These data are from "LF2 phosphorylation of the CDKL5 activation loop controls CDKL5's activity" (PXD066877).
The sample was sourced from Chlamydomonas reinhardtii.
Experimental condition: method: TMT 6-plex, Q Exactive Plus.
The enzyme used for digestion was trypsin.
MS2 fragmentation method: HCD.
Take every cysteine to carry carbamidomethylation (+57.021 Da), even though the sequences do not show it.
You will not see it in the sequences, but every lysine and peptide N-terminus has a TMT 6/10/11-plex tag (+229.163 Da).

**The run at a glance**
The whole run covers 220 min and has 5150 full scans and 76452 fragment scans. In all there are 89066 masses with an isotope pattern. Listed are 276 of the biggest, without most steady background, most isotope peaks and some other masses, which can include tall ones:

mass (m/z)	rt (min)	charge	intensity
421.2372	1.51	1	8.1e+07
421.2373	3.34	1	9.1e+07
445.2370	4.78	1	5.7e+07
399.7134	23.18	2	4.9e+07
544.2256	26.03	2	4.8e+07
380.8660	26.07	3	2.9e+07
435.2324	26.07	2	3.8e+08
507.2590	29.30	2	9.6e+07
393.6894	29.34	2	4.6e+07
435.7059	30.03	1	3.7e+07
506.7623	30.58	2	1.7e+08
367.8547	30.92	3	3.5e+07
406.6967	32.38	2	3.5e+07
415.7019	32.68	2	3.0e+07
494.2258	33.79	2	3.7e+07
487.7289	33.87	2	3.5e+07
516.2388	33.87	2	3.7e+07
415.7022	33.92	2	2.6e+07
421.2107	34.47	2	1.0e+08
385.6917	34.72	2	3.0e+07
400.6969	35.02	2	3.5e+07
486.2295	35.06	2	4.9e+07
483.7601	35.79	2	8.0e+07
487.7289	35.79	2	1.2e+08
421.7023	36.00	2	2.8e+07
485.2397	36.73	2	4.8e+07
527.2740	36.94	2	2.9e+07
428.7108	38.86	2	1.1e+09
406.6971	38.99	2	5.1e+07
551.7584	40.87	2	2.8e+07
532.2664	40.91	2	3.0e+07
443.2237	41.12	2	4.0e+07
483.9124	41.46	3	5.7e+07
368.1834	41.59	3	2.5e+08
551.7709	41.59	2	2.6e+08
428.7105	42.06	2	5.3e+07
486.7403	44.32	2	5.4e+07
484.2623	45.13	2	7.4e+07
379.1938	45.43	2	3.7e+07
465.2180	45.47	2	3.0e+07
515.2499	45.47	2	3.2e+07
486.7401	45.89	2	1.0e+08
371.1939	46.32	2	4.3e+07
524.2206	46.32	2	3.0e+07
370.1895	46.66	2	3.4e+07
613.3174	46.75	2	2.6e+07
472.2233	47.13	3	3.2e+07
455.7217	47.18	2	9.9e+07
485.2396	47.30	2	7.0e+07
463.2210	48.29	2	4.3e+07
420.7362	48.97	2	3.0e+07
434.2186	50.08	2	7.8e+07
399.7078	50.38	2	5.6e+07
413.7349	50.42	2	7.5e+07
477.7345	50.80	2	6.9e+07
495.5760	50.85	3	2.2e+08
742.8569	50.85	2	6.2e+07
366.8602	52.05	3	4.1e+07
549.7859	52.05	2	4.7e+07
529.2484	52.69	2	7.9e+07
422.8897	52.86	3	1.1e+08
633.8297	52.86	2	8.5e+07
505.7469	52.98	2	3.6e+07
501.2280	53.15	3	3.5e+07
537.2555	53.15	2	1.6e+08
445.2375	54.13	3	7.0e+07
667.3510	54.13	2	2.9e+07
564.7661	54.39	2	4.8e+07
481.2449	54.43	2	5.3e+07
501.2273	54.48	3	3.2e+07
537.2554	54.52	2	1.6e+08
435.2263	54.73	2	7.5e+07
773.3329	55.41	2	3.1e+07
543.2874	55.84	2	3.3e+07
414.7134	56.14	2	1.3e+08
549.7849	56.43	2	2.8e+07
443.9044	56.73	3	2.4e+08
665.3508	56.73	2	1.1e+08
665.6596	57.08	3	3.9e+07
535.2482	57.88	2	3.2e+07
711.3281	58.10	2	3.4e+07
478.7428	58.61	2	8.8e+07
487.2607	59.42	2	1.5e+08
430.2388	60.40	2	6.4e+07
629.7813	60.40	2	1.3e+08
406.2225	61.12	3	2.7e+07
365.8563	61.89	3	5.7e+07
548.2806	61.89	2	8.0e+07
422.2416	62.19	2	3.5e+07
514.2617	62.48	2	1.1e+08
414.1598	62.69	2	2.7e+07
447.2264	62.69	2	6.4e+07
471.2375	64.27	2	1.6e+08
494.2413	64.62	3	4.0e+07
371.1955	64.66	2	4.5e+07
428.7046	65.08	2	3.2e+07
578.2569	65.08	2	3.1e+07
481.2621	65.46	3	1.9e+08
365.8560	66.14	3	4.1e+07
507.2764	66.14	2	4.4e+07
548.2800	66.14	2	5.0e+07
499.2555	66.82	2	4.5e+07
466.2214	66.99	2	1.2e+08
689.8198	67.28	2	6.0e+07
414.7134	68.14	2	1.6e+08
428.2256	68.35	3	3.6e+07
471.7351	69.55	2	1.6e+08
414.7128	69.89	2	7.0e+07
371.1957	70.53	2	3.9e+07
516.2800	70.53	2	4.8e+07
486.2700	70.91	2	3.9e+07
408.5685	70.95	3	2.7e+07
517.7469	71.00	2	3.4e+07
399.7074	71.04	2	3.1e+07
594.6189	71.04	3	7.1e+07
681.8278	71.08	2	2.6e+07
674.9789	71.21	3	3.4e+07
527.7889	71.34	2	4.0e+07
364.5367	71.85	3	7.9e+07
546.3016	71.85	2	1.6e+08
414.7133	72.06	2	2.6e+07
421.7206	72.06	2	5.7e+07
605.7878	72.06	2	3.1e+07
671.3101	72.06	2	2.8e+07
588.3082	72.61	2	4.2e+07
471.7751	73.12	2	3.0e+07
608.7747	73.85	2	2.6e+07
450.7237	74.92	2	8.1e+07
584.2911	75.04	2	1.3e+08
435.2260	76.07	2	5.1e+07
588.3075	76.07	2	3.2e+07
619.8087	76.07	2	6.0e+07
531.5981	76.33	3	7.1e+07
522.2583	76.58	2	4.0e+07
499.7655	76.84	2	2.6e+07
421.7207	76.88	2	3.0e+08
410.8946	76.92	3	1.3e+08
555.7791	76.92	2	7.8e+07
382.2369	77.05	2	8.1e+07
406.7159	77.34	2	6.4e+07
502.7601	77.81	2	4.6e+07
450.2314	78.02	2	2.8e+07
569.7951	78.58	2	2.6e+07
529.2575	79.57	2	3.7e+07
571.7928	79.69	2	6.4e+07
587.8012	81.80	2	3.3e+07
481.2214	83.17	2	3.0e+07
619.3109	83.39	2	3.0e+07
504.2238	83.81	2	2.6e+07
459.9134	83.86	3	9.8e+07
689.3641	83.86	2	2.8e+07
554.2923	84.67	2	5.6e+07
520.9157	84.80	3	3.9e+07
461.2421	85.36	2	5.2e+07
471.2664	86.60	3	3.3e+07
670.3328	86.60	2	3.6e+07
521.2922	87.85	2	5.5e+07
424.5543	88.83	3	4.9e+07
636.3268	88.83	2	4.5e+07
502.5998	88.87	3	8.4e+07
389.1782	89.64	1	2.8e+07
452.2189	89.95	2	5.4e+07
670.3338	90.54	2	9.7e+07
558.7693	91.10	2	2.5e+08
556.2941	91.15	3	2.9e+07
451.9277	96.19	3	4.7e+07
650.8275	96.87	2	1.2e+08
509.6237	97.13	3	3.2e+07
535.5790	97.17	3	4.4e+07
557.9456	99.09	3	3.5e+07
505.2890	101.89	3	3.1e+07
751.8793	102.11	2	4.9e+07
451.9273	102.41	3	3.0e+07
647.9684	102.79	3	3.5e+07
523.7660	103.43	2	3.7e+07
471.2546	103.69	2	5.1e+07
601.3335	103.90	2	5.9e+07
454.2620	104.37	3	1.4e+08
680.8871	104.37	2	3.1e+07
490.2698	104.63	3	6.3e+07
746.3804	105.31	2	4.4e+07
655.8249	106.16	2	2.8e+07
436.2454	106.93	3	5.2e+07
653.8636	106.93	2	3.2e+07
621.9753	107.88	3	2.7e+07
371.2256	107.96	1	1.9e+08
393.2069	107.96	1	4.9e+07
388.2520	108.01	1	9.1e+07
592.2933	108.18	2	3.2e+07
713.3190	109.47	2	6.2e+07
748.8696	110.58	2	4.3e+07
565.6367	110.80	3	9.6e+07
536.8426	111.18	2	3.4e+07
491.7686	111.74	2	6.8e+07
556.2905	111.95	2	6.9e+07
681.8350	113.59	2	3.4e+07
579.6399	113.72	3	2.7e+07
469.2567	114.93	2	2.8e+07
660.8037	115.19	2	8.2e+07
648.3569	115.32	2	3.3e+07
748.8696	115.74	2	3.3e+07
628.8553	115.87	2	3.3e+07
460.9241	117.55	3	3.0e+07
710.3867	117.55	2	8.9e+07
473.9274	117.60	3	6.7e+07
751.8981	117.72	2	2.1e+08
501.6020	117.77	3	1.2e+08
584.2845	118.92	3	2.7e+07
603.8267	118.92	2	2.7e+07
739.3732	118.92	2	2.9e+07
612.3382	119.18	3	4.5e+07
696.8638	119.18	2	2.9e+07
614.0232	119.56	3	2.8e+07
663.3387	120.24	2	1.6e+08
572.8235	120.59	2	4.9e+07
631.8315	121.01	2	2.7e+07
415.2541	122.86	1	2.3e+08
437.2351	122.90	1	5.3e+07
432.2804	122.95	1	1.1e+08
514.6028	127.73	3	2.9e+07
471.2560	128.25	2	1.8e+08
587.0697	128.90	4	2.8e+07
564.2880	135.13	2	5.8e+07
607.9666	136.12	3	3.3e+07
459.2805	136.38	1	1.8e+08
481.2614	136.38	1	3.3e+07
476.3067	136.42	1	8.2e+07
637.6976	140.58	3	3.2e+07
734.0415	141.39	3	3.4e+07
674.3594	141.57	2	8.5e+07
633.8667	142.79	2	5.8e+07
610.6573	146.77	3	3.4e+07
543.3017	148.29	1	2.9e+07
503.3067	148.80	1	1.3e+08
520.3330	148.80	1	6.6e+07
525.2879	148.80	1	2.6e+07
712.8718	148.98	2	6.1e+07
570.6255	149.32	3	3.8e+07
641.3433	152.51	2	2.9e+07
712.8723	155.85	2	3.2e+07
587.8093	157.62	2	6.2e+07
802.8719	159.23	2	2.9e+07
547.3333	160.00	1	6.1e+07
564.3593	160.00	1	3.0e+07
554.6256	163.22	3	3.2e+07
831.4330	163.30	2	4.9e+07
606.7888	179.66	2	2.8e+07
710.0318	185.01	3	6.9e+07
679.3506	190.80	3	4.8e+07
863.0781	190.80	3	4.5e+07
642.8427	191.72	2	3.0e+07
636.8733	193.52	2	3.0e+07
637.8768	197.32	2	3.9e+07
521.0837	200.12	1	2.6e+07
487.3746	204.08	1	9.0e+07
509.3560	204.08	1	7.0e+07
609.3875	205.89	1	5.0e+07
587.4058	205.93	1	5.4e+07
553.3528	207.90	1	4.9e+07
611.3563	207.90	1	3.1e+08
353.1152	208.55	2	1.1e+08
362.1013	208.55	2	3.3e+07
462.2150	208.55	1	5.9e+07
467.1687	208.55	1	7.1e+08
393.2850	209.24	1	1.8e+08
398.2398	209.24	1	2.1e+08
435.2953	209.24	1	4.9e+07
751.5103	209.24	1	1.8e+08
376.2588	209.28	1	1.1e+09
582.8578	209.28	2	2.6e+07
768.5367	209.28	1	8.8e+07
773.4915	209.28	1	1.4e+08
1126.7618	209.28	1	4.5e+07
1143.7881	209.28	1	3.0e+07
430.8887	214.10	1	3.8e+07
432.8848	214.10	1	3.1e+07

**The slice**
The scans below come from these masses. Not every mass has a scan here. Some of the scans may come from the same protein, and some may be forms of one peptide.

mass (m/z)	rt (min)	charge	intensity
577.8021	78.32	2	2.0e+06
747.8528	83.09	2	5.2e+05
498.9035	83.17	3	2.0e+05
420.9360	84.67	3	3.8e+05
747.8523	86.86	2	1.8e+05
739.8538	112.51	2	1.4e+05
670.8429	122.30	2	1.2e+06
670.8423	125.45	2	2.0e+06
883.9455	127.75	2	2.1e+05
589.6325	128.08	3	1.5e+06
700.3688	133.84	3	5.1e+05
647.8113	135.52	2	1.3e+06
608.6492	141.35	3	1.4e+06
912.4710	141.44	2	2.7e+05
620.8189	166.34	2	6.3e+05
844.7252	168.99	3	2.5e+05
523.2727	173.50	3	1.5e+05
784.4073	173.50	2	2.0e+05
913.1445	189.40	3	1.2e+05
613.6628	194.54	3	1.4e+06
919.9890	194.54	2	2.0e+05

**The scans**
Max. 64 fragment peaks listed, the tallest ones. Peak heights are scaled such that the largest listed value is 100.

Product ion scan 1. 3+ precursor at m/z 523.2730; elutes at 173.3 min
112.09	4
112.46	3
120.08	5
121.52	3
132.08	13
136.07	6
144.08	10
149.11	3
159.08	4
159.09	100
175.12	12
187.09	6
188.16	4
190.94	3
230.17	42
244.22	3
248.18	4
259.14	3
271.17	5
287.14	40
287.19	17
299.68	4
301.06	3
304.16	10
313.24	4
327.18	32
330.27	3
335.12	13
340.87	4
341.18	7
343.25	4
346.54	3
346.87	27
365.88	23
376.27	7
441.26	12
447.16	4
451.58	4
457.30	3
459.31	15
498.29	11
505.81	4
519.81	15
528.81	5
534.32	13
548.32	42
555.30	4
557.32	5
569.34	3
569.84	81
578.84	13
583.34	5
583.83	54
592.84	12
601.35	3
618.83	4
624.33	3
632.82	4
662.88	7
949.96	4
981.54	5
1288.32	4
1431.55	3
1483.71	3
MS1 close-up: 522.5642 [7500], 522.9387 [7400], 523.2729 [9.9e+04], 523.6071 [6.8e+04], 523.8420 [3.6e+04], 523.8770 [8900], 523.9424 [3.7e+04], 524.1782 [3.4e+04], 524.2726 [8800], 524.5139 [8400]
Top hit: GPGGGS(+79.97)GKGAWV
Posterior probability: 98%
Protein: PAS domain-containing protein (CHLRE_17g698903v5, A0A2K3CNT5)
Identified fragments:
  159.09 imm(W)
  583.83 b10-H3PO4^2
  230.17 intact tag
  548.32 b9-H3PO4^2
  287.19 b1
  519.81 b8-H3PO4^2
  441.26 b3
  498.29 b4
  304.16 y2
  632.82 b10^2
  555.30 b5
  624.33 b6-H3PO4

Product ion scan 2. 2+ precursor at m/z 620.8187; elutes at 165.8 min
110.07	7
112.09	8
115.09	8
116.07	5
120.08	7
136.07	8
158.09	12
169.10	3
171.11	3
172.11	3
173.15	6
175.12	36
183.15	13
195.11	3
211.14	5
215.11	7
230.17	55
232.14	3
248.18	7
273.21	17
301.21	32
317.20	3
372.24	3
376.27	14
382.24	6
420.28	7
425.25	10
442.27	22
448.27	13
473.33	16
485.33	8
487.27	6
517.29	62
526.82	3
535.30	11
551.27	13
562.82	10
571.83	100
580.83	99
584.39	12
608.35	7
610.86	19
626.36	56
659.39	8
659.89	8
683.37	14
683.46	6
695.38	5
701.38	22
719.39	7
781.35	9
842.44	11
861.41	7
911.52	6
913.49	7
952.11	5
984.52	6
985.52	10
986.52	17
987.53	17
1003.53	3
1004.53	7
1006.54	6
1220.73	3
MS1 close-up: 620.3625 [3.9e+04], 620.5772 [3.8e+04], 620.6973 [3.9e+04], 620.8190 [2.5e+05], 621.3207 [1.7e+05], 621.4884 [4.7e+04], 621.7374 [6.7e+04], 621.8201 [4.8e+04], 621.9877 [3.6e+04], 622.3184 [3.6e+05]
Top hit: AFS(+79.97)PSPLGR
Posterior probability: 98%
Protein: PAS domain-containing protein (CHLRE_17g698903v5, A0A2K3CNT5)
Identified fragments:
  571.83 precursor-H3PO4^2
  517.29 b3-H3PO4
  626.36 y6
  230.17 intact tag
  175.12 y1
  301.21 b1
  442.27 y4
  701.38 b5-H3PO4
  273.21 a1
  183.15 internal-PL-CO
  448.27 b2
  158.09 y1-NH3
  842.44 y8-H3PO4
  425.25 y4-NH3
  781.35 b5-H2O
  112.09 imm(R-NH3)
  608.35 y6-H2O
  120.08 imm(F)
  215.11 y2-NH3
  420.28 a2
  911.52 b7-H3PO4
  211.14 internal-PL
  695.38 y7-H3PO4
  171.11 internal-LG
  232.14 y2

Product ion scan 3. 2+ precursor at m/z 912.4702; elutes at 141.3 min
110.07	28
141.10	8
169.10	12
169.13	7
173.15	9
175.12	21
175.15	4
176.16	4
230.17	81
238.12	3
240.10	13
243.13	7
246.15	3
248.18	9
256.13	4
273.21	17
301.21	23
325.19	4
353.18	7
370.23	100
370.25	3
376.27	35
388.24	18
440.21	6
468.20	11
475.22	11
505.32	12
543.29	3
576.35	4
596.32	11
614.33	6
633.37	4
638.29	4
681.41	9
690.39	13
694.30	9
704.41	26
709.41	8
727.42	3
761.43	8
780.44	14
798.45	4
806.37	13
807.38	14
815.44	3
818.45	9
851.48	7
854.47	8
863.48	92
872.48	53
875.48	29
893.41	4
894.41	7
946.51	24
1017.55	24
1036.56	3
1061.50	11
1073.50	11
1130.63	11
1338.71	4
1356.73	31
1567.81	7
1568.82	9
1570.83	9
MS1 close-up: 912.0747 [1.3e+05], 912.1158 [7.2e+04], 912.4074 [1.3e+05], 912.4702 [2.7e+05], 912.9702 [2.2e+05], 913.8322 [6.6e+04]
Top hit: AS(+79.97)PELAAGGAGGAEK
Posterior probability: 99%
Protein: PAS domain-containing protein (CHLRE_17g698903v5, A0A2K3CNT5)
Identified fragments:
  370.23 b2-H3PO4
  863.48 precursor-H3PO4^2
  230.17 intact tag
  376.27 y1
  1356.73 y13
  875.48 y8
  1017.55 y10
  946.51 y9
  301.21 b1
  273.21 a1
  807.38 b5
  780.44 b6-H3PO4
  690.39 y5
  505.32 y2
  596.32 b4-H3PO4
  468.20 b2
  1130.63 y11
  694.30 b4
  818.45 y7
  761.43 y6
  709.41 b5-H3PO4
  851.48 b7-H3PO4
  243.13 internal-EL
  440.21 a2
  633.37 y4
  576.35 y3
  1338.71 y13-H2O
  1036.56 b10-H3PO4

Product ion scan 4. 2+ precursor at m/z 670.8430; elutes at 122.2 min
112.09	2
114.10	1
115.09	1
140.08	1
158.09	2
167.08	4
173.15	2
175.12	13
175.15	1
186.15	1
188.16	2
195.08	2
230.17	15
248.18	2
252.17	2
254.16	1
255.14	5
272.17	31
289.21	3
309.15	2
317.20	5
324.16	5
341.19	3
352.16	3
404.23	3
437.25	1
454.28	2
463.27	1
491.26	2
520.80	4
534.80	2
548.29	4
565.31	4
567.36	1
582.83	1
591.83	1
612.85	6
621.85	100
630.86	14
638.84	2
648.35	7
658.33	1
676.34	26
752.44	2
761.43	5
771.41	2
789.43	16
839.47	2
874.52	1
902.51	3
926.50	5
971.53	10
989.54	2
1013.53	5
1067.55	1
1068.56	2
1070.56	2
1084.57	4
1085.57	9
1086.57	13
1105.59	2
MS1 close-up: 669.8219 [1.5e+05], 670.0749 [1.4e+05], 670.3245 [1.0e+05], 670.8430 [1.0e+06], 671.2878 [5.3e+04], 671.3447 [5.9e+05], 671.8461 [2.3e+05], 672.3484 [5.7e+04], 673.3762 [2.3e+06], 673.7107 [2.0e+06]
Top hit: SSSGQLLS(+79.97)PR
Posterior probability: 99%
Protein: PAS domain-containing protein (CHLRE_17g698903v5, A0A2K3CNT5)
Identified fragments:
  621.85 precursor-H3PO4^2
  272.17 y2
  676.34 b5
  789.43 b6
  230.17 intact tag
  175.12 y1
  971.53 b8-H3PO4
  648.35 a5
  324.16 y5-H2O^2
  926.50 y9-H3PO4
  317.20 b1
  761.43 a6
  255.14 y2-NH3
  548.29 b4
  902.51 b7
  404.23 b2
  289.21 a1
  341.19 y3-H3PO4
  112.09 imm(R-NH3)
  491.26 b3
  158.09 y1-NH3
  752.44 y7-H3PO4
  839.47 y8-H3PO4
  454.28 y4-H3PO4
  771.41 b6-H2O
  658.33 b5-H2O
  463.27 a3
  567.36 y5-H3PO4
  254.16 y2-H2O
  874.52 a7

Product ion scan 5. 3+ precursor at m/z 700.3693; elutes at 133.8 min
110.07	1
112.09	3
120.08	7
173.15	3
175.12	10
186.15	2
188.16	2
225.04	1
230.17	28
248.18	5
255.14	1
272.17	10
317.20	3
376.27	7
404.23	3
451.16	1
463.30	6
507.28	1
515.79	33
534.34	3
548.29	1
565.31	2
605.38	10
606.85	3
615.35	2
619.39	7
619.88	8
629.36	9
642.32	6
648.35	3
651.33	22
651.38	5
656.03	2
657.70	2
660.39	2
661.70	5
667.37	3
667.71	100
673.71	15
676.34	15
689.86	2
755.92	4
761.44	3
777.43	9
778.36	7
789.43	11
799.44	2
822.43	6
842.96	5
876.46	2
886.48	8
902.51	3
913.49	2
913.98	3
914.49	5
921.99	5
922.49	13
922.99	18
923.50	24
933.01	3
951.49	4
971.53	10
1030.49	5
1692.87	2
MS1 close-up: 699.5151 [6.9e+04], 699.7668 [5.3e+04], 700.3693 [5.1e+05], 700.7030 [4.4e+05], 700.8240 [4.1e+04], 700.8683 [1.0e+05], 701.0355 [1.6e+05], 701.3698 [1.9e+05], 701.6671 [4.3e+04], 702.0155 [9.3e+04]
Against scan 4, the neutral mass is about 758.41 Da heavier. The peaks in common include that scan's b1, b2, b4, b5, b6 and b7.
Top hit: SSSGQLLS(+79.97)PRGDAASK
Posterior probability: 99%
Protein: PAS domain-containing protein (CHLRE_17g698903v5, A0A2K3CNT5)
Identified fragments:
  667.71 precursor-H3PO4^3
  515.79 y8^2
  230.17 intact tag
  676.34 b5
  789.43 b6
  605.38 y4
  971.53 b8-H3PO4
  777.43 y6
  376.27 y1
  463.30 y2
  842.96 y15-H3PO4^2
  755.92 y13-H3PO4^2
  404.23 b2
  648.35 a5
  317.20 b1
  902.51 b7
  112.09 imm(R-NH3)
  761.44 a6
  534.34 y3
  606.85 y10-H3PO4^2
  799.44 y14-H3PO4^2
  548.29 b4
  507.28 y8-NH3^2

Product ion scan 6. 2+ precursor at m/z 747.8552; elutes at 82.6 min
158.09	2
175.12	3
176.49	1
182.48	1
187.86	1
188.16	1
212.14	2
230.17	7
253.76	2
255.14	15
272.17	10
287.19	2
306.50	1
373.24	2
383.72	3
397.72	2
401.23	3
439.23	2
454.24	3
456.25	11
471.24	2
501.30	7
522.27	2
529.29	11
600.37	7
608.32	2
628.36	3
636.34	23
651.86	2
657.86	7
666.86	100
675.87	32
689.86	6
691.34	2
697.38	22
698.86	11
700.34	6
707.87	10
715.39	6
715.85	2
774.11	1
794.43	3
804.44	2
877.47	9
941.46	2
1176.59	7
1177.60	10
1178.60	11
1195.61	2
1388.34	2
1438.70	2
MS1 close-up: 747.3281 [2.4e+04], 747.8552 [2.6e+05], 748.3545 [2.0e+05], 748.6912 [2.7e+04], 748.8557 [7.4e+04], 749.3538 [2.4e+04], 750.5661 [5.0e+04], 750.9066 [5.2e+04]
Top hit: GNQVS(+79.97)PM(+15.99)PSPR
Posterior probability: 99%
Protein: PAS domain-containing protein (CHLRE_17g698903v5, A0A2K3CNT5)
Identified fragments:
  636.34 y6-CH4SO
  697.38 b5-H3PO4
  255.14 y2-NH3
  456.25 y4
  698.86 precursor-H3PO4^2
  529.29 b3
  272.17 y2
  230.17 intact tag
  501.30 a3
  600.37 a4
  700.34 y6
  401.23 b2
  628.36 b4
  794.43 b6-H3PO4
  175.12 y1
  373.24 a2
  287.19 b1
  715.85 precursor-CH4SO^2
  158.09 y1-NH3
  941.46 b7-H3PO4

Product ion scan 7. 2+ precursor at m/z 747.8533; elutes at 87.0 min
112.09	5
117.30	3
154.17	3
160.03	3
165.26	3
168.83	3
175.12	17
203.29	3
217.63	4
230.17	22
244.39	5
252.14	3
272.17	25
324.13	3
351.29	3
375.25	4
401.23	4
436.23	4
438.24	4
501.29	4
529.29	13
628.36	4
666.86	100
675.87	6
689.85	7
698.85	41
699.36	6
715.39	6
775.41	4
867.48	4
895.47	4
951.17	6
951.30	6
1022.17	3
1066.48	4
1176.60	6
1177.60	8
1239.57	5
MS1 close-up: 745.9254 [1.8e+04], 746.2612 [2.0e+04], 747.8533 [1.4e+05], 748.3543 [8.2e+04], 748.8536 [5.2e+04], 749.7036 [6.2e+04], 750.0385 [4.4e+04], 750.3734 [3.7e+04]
Same precursor as scan 6, but 4 min later. A modification may sit on another residue here, which would move the fragments between the two sites. Shared peaks include scan 6's b2, b3, b4, y1 and y2.
Top hit: GNQVSPM(+15.99)PS(+79.97)PR
Posterior probability: 98%
Protein: PAS domain-containing protein (CHLRE_17g698903v5, A0A2K3CNT5)
Identified fragments:
  272.17 y2
  230.17 intact tag
  175.12 y1
  529.29 b3
  715.39 b5
  112.09 imm(R-NH3)
  438.24 y4-H3PO4
  895.47 b7-CH4SO
  401.23 b2
  628.36 b4
  501.29 a3

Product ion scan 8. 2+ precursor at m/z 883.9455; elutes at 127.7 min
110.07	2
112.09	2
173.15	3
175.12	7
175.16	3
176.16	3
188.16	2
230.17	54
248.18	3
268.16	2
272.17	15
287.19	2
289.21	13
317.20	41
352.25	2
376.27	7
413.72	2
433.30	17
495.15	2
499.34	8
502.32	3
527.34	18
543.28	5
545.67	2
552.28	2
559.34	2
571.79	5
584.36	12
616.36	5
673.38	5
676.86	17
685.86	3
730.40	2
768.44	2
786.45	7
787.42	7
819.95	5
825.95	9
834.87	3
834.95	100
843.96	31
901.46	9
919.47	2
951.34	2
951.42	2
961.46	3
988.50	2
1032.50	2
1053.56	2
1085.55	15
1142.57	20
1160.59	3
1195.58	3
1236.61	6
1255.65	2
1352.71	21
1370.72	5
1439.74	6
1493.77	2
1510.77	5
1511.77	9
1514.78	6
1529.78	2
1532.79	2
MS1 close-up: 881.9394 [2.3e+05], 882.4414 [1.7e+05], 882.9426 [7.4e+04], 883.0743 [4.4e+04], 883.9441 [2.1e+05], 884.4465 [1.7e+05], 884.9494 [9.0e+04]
Top hit: SPLGPSGGGGGGGS(+79.97)GK
Posterior probability: 99%
Protein: PAS domain-containing protein (CHLRE_17g698903v5, A0A2K3CNT5)
Identified fragments:
  834.95 precursor-H3PO4^2
  230.17 intact tag
  317.20 b1
  1352.71 y15-H3PO4
  1142.57 y13-H3PO4
  527.34 b3
  676.86 y15-H3PO4^2
  433.30 y2
  1085.55 y12-H3PO4
  289.21 a1
  584.36 b4
  901.46 y10-H3PO4
  499.34 a3
  787.42 y8-H3PO4
  376.27 y1
  1236.61 b14-H3PO4
  571.79 y13-H3PO4^2
  616.36 y5-H3PO4
  673.38 y6-H3PO4
  543.28 y12-H3PO4^2
  502.32 y3-H3PO4
  268.16 internal-PLG
  1255.65 y14-H3PO4
  730.40 y7-H3PO4
  1053.56 b11
  768.44 b6
  988.50 y11-H3PO4
  559.34 y4-H3PO4

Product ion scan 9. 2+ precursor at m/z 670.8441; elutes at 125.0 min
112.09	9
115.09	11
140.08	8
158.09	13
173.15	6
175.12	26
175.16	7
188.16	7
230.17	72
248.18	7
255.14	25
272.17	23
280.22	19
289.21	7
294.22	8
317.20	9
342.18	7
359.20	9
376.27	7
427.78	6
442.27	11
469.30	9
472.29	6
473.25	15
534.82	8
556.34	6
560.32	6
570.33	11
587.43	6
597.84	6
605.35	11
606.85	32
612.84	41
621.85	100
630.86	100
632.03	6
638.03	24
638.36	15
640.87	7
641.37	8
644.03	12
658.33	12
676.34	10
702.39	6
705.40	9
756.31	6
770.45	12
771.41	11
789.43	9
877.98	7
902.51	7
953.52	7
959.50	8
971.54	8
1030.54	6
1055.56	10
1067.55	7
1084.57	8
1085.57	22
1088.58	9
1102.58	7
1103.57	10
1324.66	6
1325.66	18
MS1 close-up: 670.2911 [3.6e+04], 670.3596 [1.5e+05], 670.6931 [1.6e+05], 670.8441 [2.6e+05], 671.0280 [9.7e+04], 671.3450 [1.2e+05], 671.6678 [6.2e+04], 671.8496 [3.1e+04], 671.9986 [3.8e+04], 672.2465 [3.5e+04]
Same precursor as scan 4, but 3 min later. A modification may sit on another residue here, which would move the fragments between the two sites. The peaks in common include scan 4's b1, y1 and y2.
Top hit: SSS(+79.97)GQLLSPR
Posterior probability: 65%
Other candidates: SS(+79.97)SGQLLSPR 35%
Protein: PAS domain-containing protein (CHLRE_17g698903v5, A0A2K3CNT5)
Identified fragments under the best match:
  621.85 precursor-H3PO4^2
  230.17 intact tag
  175.12 y1
  255.14 y2-NH3
  272.17 y2
  473.25 b3-H3PO4
  158.09 y1-NH3
  770.45 y7
  658.33 b5-H3PO4
  771.41 b6-H3PO4
  112.09 imm(R-NH3)
  317.20 b1
  359.20 y3
  971.54 b8-H3PO4
  289.21 a1
  342.18 y3-NH3
  472.29 y4
  756.31 b5

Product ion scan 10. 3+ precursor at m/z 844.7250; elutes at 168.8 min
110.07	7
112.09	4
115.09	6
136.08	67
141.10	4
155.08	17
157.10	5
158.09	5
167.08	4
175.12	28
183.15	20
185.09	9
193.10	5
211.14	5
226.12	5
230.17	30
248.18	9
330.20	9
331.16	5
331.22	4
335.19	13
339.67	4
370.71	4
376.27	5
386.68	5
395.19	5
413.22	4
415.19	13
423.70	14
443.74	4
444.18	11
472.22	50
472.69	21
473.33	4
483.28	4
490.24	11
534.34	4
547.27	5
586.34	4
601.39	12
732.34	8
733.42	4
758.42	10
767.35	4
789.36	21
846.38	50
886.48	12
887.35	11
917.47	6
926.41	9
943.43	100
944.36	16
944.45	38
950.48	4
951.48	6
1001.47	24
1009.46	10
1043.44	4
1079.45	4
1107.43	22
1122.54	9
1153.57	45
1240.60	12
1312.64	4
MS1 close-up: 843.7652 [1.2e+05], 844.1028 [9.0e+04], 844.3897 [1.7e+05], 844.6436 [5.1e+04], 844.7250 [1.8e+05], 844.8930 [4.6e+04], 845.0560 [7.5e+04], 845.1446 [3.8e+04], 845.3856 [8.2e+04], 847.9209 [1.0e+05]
Top hit: TM(+15.99)S(+79.97)NQGYLASPLPGGGGGAGGGGSR selected as M+1
Posterior probability: 98%
Protein: PAS domain-containing protein (CHLRE_17g698903v5, A0A2K3CNT5)
Identified fragments:
  943.43 y13
  136.08 imm(Y)
  472.22 y13^2
  846.38 y12
  1153.57 y15
  230.17 intact tag
  175.12 y1
  1107.43 b7
  789.36 y11
  183.15 internal-PL-CO
  155.08 internal-PG
  944.36 b6
  1240.60 y16
  887.35 b5
  490.24 y6
  1009.46 b7-H3PO4
  926.41 y13-NH3
  1122.54 b8-H3PO4
  185.09 internal-SP
  732.34 y10
  211.14 internal-PL
  157.10 internal-SP-CO
  158.09 y1-NH3
  547.27 b3-H3PO4
  331.22 b1
  167.08 internal-SP-H2O
  112.09 imm(R-NH3)
  1043.44 b7-CH4SO
  1079.45 a7

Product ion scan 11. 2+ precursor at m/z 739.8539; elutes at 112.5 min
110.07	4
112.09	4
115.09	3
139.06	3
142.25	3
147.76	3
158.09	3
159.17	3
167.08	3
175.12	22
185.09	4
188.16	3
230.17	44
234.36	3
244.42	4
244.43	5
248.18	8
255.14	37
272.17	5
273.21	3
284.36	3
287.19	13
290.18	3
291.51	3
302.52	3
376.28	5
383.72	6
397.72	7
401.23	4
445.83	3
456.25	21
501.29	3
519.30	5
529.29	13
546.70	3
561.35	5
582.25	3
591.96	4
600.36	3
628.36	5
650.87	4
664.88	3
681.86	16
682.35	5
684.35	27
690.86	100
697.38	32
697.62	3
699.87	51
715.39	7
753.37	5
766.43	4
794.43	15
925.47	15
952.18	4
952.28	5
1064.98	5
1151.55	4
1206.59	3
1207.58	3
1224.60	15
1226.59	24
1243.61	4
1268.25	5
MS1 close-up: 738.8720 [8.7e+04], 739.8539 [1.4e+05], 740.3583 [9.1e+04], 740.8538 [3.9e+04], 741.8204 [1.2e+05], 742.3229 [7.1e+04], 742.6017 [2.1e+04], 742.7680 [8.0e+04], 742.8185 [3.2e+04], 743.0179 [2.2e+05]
Relative to scan 7, the neutral mass is about 16.00 Da lighter. Recurring here: scan 7's b2, b3, b4, y1 and y2.
Top hit: GNQVS(+79.97)PMPSPR
Posterior probability: 99%
Protein: PAS domain-containing protein (CHLRE_17g698903v5, A0A2K3CNT5)
Identified fragments:
  690.86 precursor-H3PO4^2
  230.17 intact tag
  255.14 y2-NH3
  697.38 b5-H3PO4
  684.35 y6
  175.12 y1
  456.25 y4
  925.47 b7-H3PO4
  794.43 b6-H3PO4
  287.19 b1
  529.29 b3
  753.37 y7-H3PO4
  272.17 y2
  628.36 b4
  401.23 b2
  112.09 imm(R-NH3)
  185.09 internal-PS
  501.29 a3
  600.36 a4
  158.09 y1-NH3
  167.08 internal-PS-H2O

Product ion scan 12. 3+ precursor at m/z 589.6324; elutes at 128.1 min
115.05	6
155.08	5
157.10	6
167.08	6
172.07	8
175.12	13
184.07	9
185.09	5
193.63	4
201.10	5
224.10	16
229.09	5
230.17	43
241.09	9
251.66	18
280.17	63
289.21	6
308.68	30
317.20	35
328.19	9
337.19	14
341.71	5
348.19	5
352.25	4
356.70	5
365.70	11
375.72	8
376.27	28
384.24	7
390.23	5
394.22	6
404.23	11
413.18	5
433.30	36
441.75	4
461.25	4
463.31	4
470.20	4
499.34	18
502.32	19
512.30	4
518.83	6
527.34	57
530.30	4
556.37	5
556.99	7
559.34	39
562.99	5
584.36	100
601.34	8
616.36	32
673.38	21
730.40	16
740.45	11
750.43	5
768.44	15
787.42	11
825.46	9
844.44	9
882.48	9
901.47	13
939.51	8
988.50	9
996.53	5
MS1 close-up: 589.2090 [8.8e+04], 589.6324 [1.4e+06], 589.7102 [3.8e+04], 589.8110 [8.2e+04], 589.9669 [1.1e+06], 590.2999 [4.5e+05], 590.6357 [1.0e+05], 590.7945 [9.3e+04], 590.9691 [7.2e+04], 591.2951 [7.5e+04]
The same neutral mass as scan 8, in a different charge state and at about the same time. Recurring here: scan 8's b1, b3, b4, b6, y1 and y2.
Top hit: SPLGPSGGGGGGGS(+79.97)GK
Posterior probability: 99%
Protein: PAS domain-containing protein (CHLRE_17g698903v5, A0A2K3CNT5)
Identified fragments:
  584.36 b4
  280.17 y4-H3PO4^2
  527.34 b3
  230.17 intact tag
  559.34 y4-H3PO4
  433.30 y2
  317.20 b1
  616.36 y5-H3PO4
  308.68 y5-H3PO4^2
  376.27 y1
  673.38 y6-H3PO4
  502.32 y3-H3PO4
  251.66 y3-H3PO4^2
  499.34 a3
  730.40 y7-H3PO4
  768.44 b6
  337.19 y6-H3PO4^2
  901.47 y10-H3PO4
  787.42 y8-H3PO4
  740.45 a6
  365.70 y7-H3PO4^2
  988.50 y11-H3PO4
  882.48 b8
  844.44 y9-H3PO4
  825.46 b7
  939.51 b9
  172.07 internal-GGG
  115.05 internal-GG
  167.08 internal-PS-H2O
  157.10 internal-PS-CO
  394.22 y8-H3PO4^2
  289.21 a1
  556.37 a4
  750.43 b6-H2O
  185.09 internal-PS
  996.53 b10
  229.09 internal-GGGG
  413.18 internal-PSGGGG
  155.08 internal-GP

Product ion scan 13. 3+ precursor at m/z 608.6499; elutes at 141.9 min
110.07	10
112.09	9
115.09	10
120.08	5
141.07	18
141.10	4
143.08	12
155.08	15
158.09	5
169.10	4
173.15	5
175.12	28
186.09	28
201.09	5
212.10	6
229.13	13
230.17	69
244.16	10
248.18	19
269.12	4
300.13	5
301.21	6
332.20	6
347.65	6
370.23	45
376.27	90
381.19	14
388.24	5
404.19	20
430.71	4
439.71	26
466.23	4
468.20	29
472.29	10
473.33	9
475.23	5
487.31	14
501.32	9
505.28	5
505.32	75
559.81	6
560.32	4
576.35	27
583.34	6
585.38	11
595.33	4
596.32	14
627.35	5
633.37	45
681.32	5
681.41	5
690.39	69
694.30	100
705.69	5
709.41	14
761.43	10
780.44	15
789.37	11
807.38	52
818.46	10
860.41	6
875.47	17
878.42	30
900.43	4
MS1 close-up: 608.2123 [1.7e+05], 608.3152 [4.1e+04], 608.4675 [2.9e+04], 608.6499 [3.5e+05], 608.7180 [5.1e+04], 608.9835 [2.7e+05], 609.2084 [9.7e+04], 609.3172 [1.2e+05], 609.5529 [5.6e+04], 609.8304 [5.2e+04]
The same neutral mass as scan 3, in a different charge state. The peaks in common include that scan's y1, y2, y3, y4, y5, y6, y7 and y8.
Top hit: AS(+79.97)PELAAGGAGGAEK
Posterior probability: 99%
Protein: PAS domain-containing protein (CHLRE_17g698903v5, A0A2K3CNT5)
Identified fragments:
  694.30 b4
  376.27 y1
  505.32 y2
  690.39 y5
  230.17 intact tag
  807.38 b5
  633.37 y4
  370.23 b2-H3PO4
  878.42 b6
  468.20 b2
  186.09 internal-AGG
  576.35 y3
  875.47 y8
  780.44 b6-H3PO4
  596.32 b4-H3PO4
  487.31 y2-H2O
  709.41 b5-H3PO4
  143.08 internal-AA
  789.37 b5-H2O
  818.46 y7
  761.43 y6
  115.09 internal-AA-CO
  244.16 y2-H2O^2
  860.41 b6-H2O
  301.21 b1
  201.09 internal-AE

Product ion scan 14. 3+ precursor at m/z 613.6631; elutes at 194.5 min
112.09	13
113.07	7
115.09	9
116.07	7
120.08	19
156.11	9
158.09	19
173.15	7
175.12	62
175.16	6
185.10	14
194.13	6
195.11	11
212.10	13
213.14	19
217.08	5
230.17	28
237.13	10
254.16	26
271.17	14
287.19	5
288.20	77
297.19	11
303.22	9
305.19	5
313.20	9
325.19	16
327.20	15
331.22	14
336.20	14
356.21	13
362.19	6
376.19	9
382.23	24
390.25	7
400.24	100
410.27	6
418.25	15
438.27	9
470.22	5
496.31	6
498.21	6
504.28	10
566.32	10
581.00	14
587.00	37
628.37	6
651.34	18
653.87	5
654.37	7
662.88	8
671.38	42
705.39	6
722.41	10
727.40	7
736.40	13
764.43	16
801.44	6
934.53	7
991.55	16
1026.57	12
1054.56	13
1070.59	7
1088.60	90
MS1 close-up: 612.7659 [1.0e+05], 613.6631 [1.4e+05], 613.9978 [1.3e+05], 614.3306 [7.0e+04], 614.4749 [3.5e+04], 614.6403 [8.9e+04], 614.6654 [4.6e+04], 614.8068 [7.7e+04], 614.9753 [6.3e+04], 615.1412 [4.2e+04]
Top hit: TS(+79.97)PRPGGLLFSELR
Posterior probability: 99%
Protein: PAS domain-containing protein (CHLRE_17g698903v5, A0A2K3CNT5)
Identified fragments:
  400.24 b2-H3PO4
  1088.60 y10
  288.20 y2
  175.12 y1
  671.38 y12^2
  230.17 intact tag
  254.16 internal-PR
  158.09 y1-NH3
  120.08 imm(F)
  651.34 y5
  764.43 y6
  991.55 y9
  325.19 internal-PGGL
  327.20 b4-H3PO4^2
  331.22 b1
  271.17 y2-NH3
  581.00 precursor-H3PO4^3
  212.10 internal-PGG
  112.09 imm(R-NH3)
  504.28 y4
  376.19 b4^2
  303.22 a1
  438.27 internal-PGGLL
  662.88 b11-H3PO4^2
  727.40 b12-H3PO4^2
  934.53 y8
  1070.59 y10-H2O
  498.21 b2
  470.22 a2
  217.08 internal-SE

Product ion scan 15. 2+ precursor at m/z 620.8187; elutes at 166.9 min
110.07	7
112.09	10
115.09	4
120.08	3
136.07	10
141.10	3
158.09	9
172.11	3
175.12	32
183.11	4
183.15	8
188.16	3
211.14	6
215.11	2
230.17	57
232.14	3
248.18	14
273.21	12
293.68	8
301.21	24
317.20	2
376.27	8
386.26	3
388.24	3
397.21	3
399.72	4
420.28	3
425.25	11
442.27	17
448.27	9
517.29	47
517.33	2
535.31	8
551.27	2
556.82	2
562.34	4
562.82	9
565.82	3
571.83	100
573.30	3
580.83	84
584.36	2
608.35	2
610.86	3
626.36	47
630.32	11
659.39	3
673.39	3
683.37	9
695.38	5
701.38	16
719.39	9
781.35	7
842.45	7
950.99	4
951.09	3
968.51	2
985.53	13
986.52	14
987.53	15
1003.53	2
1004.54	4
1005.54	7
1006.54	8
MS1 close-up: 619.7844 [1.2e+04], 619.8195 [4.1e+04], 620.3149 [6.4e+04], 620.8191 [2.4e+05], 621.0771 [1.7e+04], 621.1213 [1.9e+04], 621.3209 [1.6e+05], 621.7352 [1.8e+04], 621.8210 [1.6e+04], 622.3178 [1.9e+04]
The same precursor as scan 2. Recurring here: that scan's b1, b2, y1, y2, y4 and y6.
Top hit: AFS(+79.97)PSPLGR
Posterior probability: 98%
Protein: PAS domain-containing protein (CHLRE_17g698903v5, A0A2K3CNT5)
Identified fragments:
  571.83 precursor-H3PO4^2
  230.17 intact tag
  517.29 b3-H3PO4
  626.36 y6
  175.12 y1
  301.21 b1
  442.27 y4
  701.38 b5-H3PO4
  273.21 a1
  425.25 y4-NH3
  112.09 imm(R-NH3)
  448.27 b2
  158.09 y1-NH3
  183.15 internal-PL-CO
  842.45 y8-H3PO4
  781.35 b5-H2O
  211.14 internal-PL
  695.38 y7-H3PO4
  420.28 a2
  120.08 imm(F)
  232.14 y2
  608.35 y6-H2O
  215.11 y2-NH3

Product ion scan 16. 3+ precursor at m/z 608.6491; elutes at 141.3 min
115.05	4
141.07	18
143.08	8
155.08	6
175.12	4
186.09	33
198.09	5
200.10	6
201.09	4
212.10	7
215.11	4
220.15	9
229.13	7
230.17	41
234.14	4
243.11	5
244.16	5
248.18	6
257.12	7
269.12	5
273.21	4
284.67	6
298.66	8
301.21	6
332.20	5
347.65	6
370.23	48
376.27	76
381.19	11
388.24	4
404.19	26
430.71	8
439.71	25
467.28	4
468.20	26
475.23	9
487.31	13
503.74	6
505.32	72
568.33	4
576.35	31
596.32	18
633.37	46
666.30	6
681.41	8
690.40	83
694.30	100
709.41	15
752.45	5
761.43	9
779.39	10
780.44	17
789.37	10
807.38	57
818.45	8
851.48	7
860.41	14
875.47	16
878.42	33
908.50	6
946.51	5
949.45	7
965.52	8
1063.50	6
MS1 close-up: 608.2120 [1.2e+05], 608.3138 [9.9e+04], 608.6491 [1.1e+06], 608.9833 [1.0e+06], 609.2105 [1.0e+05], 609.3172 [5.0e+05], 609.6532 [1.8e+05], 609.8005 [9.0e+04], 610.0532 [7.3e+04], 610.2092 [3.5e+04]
The same neutral mass as scan 3, at another charge and at about the same time. Shared peaks include that scan's y2, y3, y4, y5, y6, y7, y8 and y9.
Top hit: AS(+79.97)PELAAGGAGGAEK
Posterior probability: 99%
Protein: PAS domain-containing protein (CHLRE_17g698903v5, A0A2K3CNT5)
Identified fragments:
  694.30 b4
  690.40 y5
  376.27 y1
  505.32 y2
  807.38 b5
  370.23 b2-H3PO4
  633.37 y4
  230.17 intact tag
  186.09 internal-AGG
  878.42 b6
  576.35 y3
  468.20 b2
  596.32 b4-H3PO4
  780.44 b6-H3PO4
  875.47 y8
  709.41 b5-H3PO4
  860.41 b6-H2O
  487.31 y2-H2O
  779.39 a5
  789.37 b5-H2O
  761.43 y6
  818.45 y7
  965.52 b9-H3PO4
  143.08 internal-AA
  851.48 b7-H3PO4
  257.12 internal-AAGG
  949.45 b7
  200.10 internal-AAG
  666.30 a4
  301.21 b1
  908.50 b8-H3PO4
  1063.50 b9
  946.51 y9
  243.11 internal-GGAG
  244.16 y2-H2O^2
  273.21 a1
  115.05 internal-GG
  467.28 b3-H3PO4
  201.09 internal-AE

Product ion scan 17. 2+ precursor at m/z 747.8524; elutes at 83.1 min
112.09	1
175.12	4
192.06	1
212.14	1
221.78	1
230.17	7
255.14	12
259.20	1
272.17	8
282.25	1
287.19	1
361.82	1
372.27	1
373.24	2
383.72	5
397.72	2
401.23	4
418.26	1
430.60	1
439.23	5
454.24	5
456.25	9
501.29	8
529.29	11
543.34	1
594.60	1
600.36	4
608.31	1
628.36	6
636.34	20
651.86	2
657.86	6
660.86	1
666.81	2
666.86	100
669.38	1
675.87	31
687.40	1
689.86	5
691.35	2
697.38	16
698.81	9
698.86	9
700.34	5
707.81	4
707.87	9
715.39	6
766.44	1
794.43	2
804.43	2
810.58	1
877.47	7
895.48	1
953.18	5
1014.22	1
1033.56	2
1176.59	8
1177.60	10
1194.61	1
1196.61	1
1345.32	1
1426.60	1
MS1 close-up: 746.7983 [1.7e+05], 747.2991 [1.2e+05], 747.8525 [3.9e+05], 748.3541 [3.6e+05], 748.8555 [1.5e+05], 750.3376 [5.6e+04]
The same precursor as scan 7, but 4 min earlier. A modification may sit on another residue here, which would move the fragments between the two sites. Recurring here: that scan's b2, b3, b4, y1 and y2.
Top hit: GNQVS(+79.97)PM(+15.99)PSPR
Posterior probability: 99%
Protein: PAS domain-containing protein (CHLRE_17g698903v5, A0A2K3CNT5)
Identified fragments:
  636.34 y6-CH4SO
  697.38 b5-H3PO4
  255.14 y2-NH3
  529.29 b3
  698.86 precursor-H3PO4^2
  456.25 y4
  501.29 a3
  272.17 y2
  230.17 intact tag
  628.36 b4
  700.34 y6
  401.23 b2
  175.12 y1
  600.36 a4
  794.43 b6-H3PO4
  373.24 a2
  287.19 b1
  112.09 imm(R-NH3)
  259.20 a1

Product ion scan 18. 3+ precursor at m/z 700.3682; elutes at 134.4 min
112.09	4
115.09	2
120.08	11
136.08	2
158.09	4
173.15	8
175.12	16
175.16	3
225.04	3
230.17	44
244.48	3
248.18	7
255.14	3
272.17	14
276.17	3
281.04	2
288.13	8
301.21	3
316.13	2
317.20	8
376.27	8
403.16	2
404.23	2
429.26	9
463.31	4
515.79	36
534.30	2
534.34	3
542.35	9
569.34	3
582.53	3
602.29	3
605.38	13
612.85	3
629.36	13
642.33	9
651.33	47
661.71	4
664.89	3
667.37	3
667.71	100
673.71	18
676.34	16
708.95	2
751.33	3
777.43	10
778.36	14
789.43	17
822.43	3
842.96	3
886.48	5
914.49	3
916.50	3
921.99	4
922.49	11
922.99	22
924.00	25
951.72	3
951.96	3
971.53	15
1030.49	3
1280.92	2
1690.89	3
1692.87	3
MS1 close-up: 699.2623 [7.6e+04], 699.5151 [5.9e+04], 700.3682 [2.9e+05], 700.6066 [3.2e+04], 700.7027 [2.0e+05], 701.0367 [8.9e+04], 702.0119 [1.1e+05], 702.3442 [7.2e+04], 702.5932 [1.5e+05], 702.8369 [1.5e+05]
The same precursor as scan 5. The peaks in common include scan 5's b5, b6, y1, y2, y3, y4, y6 and y8^2.
Top hit: SSSGQLLS(+79.97)PRGDAASK
Posterior probability: 99%
Protein: PAS domain-containing protein (CHLRE_17g698903v5, A0A2K3CNT5)
Identified fragments:
  667.71 precursor-H3PO4^3
  230.17 intact tag
  515.79 y8^2
  789.43 b6
  676.34 b5
  971.53 b8-H3PO4
  605.38 y4
  777.43 y6
  317.20 b1
  376.27 y1
  112.09 imm(R-NH3)
  463.31 y2
  842.96 y15-H3PO4^2
  534.34 y3
  612.85 b10-H3PO4^2
  916.50 y7-NH3
  404.23 b2

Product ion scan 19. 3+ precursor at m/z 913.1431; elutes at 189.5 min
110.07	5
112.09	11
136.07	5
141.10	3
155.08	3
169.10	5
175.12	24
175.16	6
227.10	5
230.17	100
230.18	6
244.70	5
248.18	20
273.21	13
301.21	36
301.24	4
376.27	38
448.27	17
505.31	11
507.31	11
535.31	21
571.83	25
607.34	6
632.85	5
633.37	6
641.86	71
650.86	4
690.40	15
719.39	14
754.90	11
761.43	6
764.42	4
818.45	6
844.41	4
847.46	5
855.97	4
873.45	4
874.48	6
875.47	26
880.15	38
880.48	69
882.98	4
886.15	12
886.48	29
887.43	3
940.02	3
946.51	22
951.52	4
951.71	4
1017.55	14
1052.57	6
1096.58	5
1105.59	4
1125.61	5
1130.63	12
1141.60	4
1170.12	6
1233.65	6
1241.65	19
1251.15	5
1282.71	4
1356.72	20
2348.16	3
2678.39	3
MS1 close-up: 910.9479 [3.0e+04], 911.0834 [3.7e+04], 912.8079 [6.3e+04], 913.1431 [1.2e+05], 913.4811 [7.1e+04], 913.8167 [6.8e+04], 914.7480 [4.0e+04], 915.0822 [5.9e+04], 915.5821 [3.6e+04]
Top hit: AFSPSPLGRAS(+79.97)PELAAGGAGGAEK selected as M+1
Posterior probability: 99%
Protein: PAS domain-containing protein (CHLRE_17g698903v5, A0A2K3CNT5)
Identified fragments:
  230.17 intact tag
  641.86 b11-H3PO4^2
  880.48 precursor-H3PO4^3 iso1
  880.15 precursor-H3PO4^3
  376.27 y1
  301.21 b1
  875.47 y8
  571.83 b9^2
  946.51 y9
  535.31 b3
  1356.72 y13
  1241.65 y12-H2O
  448.27 b2
  690.40 y5
  1017.55 y10
  719.39 b5
  273.21 a1
  1130.63 y11
  505.31 y2
  754.90 b13-H3PO4^2
  507.31 a3
  112.09 imm(R-NH3)
  1052.57 y21-H3PO4^2
  607.34 b10^2
  818.45 y7
  761.43 y6
  633.37 y4
  227.10 internal-PE
  1125.61 b9-NH3
  1282.71 b11-H3PO4

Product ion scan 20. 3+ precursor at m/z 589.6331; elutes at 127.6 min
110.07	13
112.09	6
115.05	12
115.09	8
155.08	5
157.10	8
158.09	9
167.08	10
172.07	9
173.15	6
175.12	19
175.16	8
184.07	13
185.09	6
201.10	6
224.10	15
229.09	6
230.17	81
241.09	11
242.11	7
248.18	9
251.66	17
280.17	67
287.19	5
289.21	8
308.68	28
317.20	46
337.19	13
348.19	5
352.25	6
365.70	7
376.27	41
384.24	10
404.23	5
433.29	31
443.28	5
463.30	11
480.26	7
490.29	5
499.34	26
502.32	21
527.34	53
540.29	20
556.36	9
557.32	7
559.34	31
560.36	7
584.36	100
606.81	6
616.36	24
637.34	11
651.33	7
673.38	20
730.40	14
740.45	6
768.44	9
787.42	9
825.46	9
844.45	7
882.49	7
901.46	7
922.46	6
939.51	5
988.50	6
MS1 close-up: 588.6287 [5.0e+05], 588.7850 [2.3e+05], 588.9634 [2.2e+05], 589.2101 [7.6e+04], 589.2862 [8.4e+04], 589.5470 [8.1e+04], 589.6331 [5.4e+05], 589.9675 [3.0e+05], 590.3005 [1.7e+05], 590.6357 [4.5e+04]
The same neutral mass as scan 8, in a different charge state and at about the same time. Shared peaks include that scan's b1, b3, b4, b6, y1 and y2.
Top hit: SPLGPSGGGGGGGS(+79.97)GK
Posterior probability: 99%
Protein: PAS domain-containing protein (CHLRE_17g698903v5, A0A2K3CNT5)
Identified fragments:
  584.36 b4
  230.17 intact tag
  280.17 y4-H3PO4^2
  527.34 b3
  317.20 b1
  376.27 y1
  559.34 y4-H3PO4
  433.29 y2
  308.68 y5-H3PO4^2
  499.34 a3
  616.36 y5-H3PO4
  502.32 y3-H3PO4
  673.38 y6-H3PO4
  251.66 y3-H3PO4^2
  224.10 internal-GPS-H2O
  730.40 y7-H3PO4
  337.19 y6-H3PO4^2
  115.05 internal-GG
  167.08 internal-PS-H2O
  825.46 b7
  768.44 b6
  787.42 y8-H3PO4
  172.07 internal-GGG
  556.36 a4
  289.21 a1
  157.10 internal-PS-CO
  901.46 y10-H3PO4
  882.49 b8
  365.70 y7-H3PO4^2
  844.45 y9-H3PO4
  242.11 internal-GPS
  185.09 internal-PS
  229.09 internal-GGGG
  988.50 y11-H3PO4
  740.45 a6
  155.08 internal-GP
  939.51 b9

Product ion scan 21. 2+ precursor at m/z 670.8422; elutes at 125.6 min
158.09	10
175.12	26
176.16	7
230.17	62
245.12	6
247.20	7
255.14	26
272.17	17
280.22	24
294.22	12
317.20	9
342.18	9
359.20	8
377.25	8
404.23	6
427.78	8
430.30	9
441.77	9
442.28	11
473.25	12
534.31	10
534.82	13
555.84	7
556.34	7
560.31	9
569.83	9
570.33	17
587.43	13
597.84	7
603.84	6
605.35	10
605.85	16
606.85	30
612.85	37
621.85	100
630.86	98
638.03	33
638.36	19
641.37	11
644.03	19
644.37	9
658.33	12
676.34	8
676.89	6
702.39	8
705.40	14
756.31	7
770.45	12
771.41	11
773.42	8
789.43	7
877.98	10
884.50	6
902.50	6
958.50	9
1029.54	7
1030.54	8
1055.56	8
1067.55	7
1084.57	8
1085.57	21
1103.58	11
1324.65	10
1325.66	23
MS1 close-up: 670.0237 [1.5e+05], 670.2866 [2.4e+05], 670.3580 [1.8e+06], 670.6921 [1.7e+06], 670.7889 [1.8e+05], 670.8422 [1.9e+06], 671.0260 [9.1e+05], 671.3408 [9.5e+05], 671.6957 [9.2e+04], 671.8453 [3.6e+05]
The same precursor as scan 4, but 3 min later. A modification may sit on another residue here, which would move the fragments between the two sites. Shared peaks include that scan's b1, y1 and y2.
Top hit: SSS(+79.97)GQLLSPR
Posterior probability: 90%
Other candidates: SS(+79.97)SGQLLSPR 5%
Protein: PAS domain-containing protein (CHLRE_17g698903v5, A0A2K3CNT5)
Identified fragments under the best match:
  621.85 precursor-H3PO4^2
  230.17 intact tag
  175.12 y1
  255.14 y2-NH3
  272.17 y2
  473.25 b3-H3PO4
  770.45 y7
  658.33 b5-H3PO4
  771.41 b6-H3PO4
  158.09 y1-NH3
  317.20 b1
  342.18 y3-NH3
  359.20 y3
  756.31 b5
  884.50 b7-H3PO4

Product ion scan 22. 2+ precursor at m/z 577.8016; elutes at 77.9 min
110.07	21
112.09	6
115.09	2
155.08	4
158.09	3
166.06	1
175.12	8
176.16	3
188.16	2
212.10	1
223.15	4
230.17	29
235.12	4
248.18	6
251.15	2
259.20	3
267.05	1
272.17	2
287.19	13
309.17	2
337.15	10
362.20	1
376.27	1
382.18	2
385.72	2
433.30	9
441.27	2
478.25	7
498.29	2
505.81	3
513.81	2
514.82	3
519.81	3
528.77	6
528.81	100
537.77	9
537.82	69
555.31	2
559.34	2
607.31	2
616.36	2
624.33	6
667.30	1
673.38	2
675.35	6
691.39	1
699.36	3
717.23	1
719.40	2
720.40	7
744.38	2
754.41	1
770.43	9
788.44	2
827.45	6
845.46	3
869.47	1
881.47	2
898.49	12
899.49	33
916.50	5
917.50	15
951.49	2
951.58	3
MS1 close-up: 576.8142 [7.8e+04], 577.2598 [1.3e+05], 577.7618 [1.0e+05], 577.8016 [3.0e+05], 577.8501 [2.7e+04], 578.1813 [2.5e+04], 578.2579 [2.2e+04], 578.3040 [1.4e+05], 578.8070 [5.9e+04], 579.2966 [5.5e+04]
Relative to scan 1, this peptide measures about 413.21 Da lighter. The peaks in common include that scan's b1, b3, b4 and b5.
Top hit: GPGGGS(+79.97)GK
Posterior probability: 99%
Protein: PAS domain-containing protein (CHLRE_17g698903v5, A0A2K3CNT5)
Identified fragments:
  528.81 precursor-H3PO4^2
  230.17 intact tag
  287.19 b1
  770.43 y7-H3PO4
  433.30 y2
  624.33 b6-H3PO4
  259.20 a1
  559.34 y4-H3PO4
  441.27 b3
  555.31 b5
  616.36 y5-H3PO4
  498.29 b4
  385.72 y7-H3PO4^2
  673.38 y6-H3PO4
  376.27 y1
  212.10 internal-PGG

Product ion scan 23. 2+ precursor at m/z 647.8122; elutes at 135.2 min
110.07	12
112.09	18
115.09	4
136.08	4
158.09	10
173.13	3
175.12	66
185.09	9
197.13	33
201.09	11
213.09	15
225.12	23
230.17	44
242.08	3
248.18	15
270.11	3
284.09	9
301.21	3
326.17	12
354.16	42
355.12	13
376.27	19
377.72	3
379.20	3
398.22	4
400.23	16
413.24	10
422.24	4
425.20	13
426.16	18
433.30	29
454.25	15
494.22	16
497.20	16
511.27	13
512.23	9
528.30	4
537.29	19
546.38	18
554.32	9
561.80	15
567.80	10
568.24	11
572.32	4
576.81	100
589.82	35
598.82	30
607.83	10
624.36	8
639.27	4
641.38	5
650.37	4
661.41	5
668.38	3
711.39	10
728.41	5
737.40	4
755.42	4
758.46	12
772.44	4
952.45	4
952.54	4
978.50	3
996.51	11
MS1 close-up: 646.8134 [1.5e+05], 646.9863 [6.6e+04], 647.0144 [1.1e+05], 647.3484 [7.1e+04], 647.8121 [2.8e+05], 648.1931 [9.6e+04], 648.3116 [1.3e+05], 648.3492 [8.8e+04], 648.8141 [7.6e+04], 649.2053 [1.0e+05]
Top hit: not identified

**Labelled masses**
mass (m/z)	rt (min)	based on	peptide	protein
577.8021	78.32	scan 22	GPGGGS(+79.97)GK	PAS domain-containing protein (A0A2K3CNT5)
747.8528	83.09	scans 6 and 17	GNQVS(+79.97)PM(+15.99)PSPR	PAS domain-containing protein (A0A2K3CNT5)
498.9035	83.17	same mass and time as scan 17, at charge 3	GNQVS(+79.97)PM(+15.99)PSPR	PAS domain-containing protein (A0A2K3CNT5)
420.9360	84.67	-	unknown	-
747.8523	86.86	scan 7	GNQVSPM(+15.99)PS(+79.97)PR	PAS domain-containing protein (A0A2K3CNT5)
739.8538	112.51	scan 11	GNQVS(+79.97)PMPSPR	PAS domain-containing protein (A0A2K3CNT5)
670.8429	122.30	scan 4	SSSGQLLS(+79.97)PR	PAS domain-containing protein (A0A2K3CNT5)
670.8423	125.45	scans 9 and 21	SSS(+79.97)GQLLSPR (site uncertain)	PAS domain-containing protein (A0A2K3CNT5)
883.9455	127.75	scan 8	SPLGPSGGGGGGGS(+79.97)GK	PAS domain-containing protein (A0A2K3CNT5)
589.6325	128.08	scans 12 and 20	SPLGPSGGGGGGGS(+79.97)GK	PAS domain-containing protein (A0A2K3CNT5)
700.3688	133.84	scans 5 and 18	SSSGQLLS(+79.97)PRGDAASK	PAS domain-containing protein (A0A2K3CNT5)
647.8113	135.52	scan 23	unknown	-
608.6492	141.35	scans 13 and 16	AS(+79.97)PELAAGGAGGAEK	PAS domain-containing protein (A0A2K3CNT5)
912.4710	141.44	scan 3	AS(+79.97)PELAAGGAGGAEK	PAS domain-containing protein (A0A2K3CNT5)
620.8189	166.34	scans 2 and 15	AFS(+79.97)PSPLGR	PAS domain-containing protein (A0A2K3CNT5)
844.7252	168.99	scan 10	TM(+15.99)S(+79.97)NQGYLASPLPGGGGGAGGGGSR selected as M+1	PAS domain-containing protein (A0A2K3CNT5)
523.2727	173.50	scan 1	GPGGGS(+79.97)GKGAWV	PAS domain-containing protein (A0A2K3CNT5)
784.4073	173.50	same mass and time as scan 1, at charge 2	GPGGGS(+79.97)GKGAWV	PAS domain-containing protein (A0A2K3CNT5)
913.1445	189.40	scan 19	AFSPSPLGRAS(+79.97)PELAAGGAGGAEK selected as M+1	PAS domain-containing protein (A0A2K3CNT5)
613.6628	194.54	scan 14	TS(+79.97)PRPGGLLFSELR	PAS domain-containing protein (A0A2K3CNT5)
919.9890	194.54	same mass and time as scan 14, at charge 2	TS(+79.97)PRPGGLLFSELR	PAS domain-containing protein (A0A2K3CNT5)

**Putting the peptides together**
- Scans 1, 2, 3, 4, 5, 6, 7, 8, 9, 10, 11, 12, 13, 14, 15, 16, 17, 18, 19, 20, 21 and 22: 11 peptides of PAS domain-containing protein (CHLRE_17g698903v5, A0A2K3CNT5). These scans cover residues 1832-1847, 2321-2344, 2393-2406, 3405-3429, 3435-3450, 3463-3473 and 3475-3486 of its 3486 residues.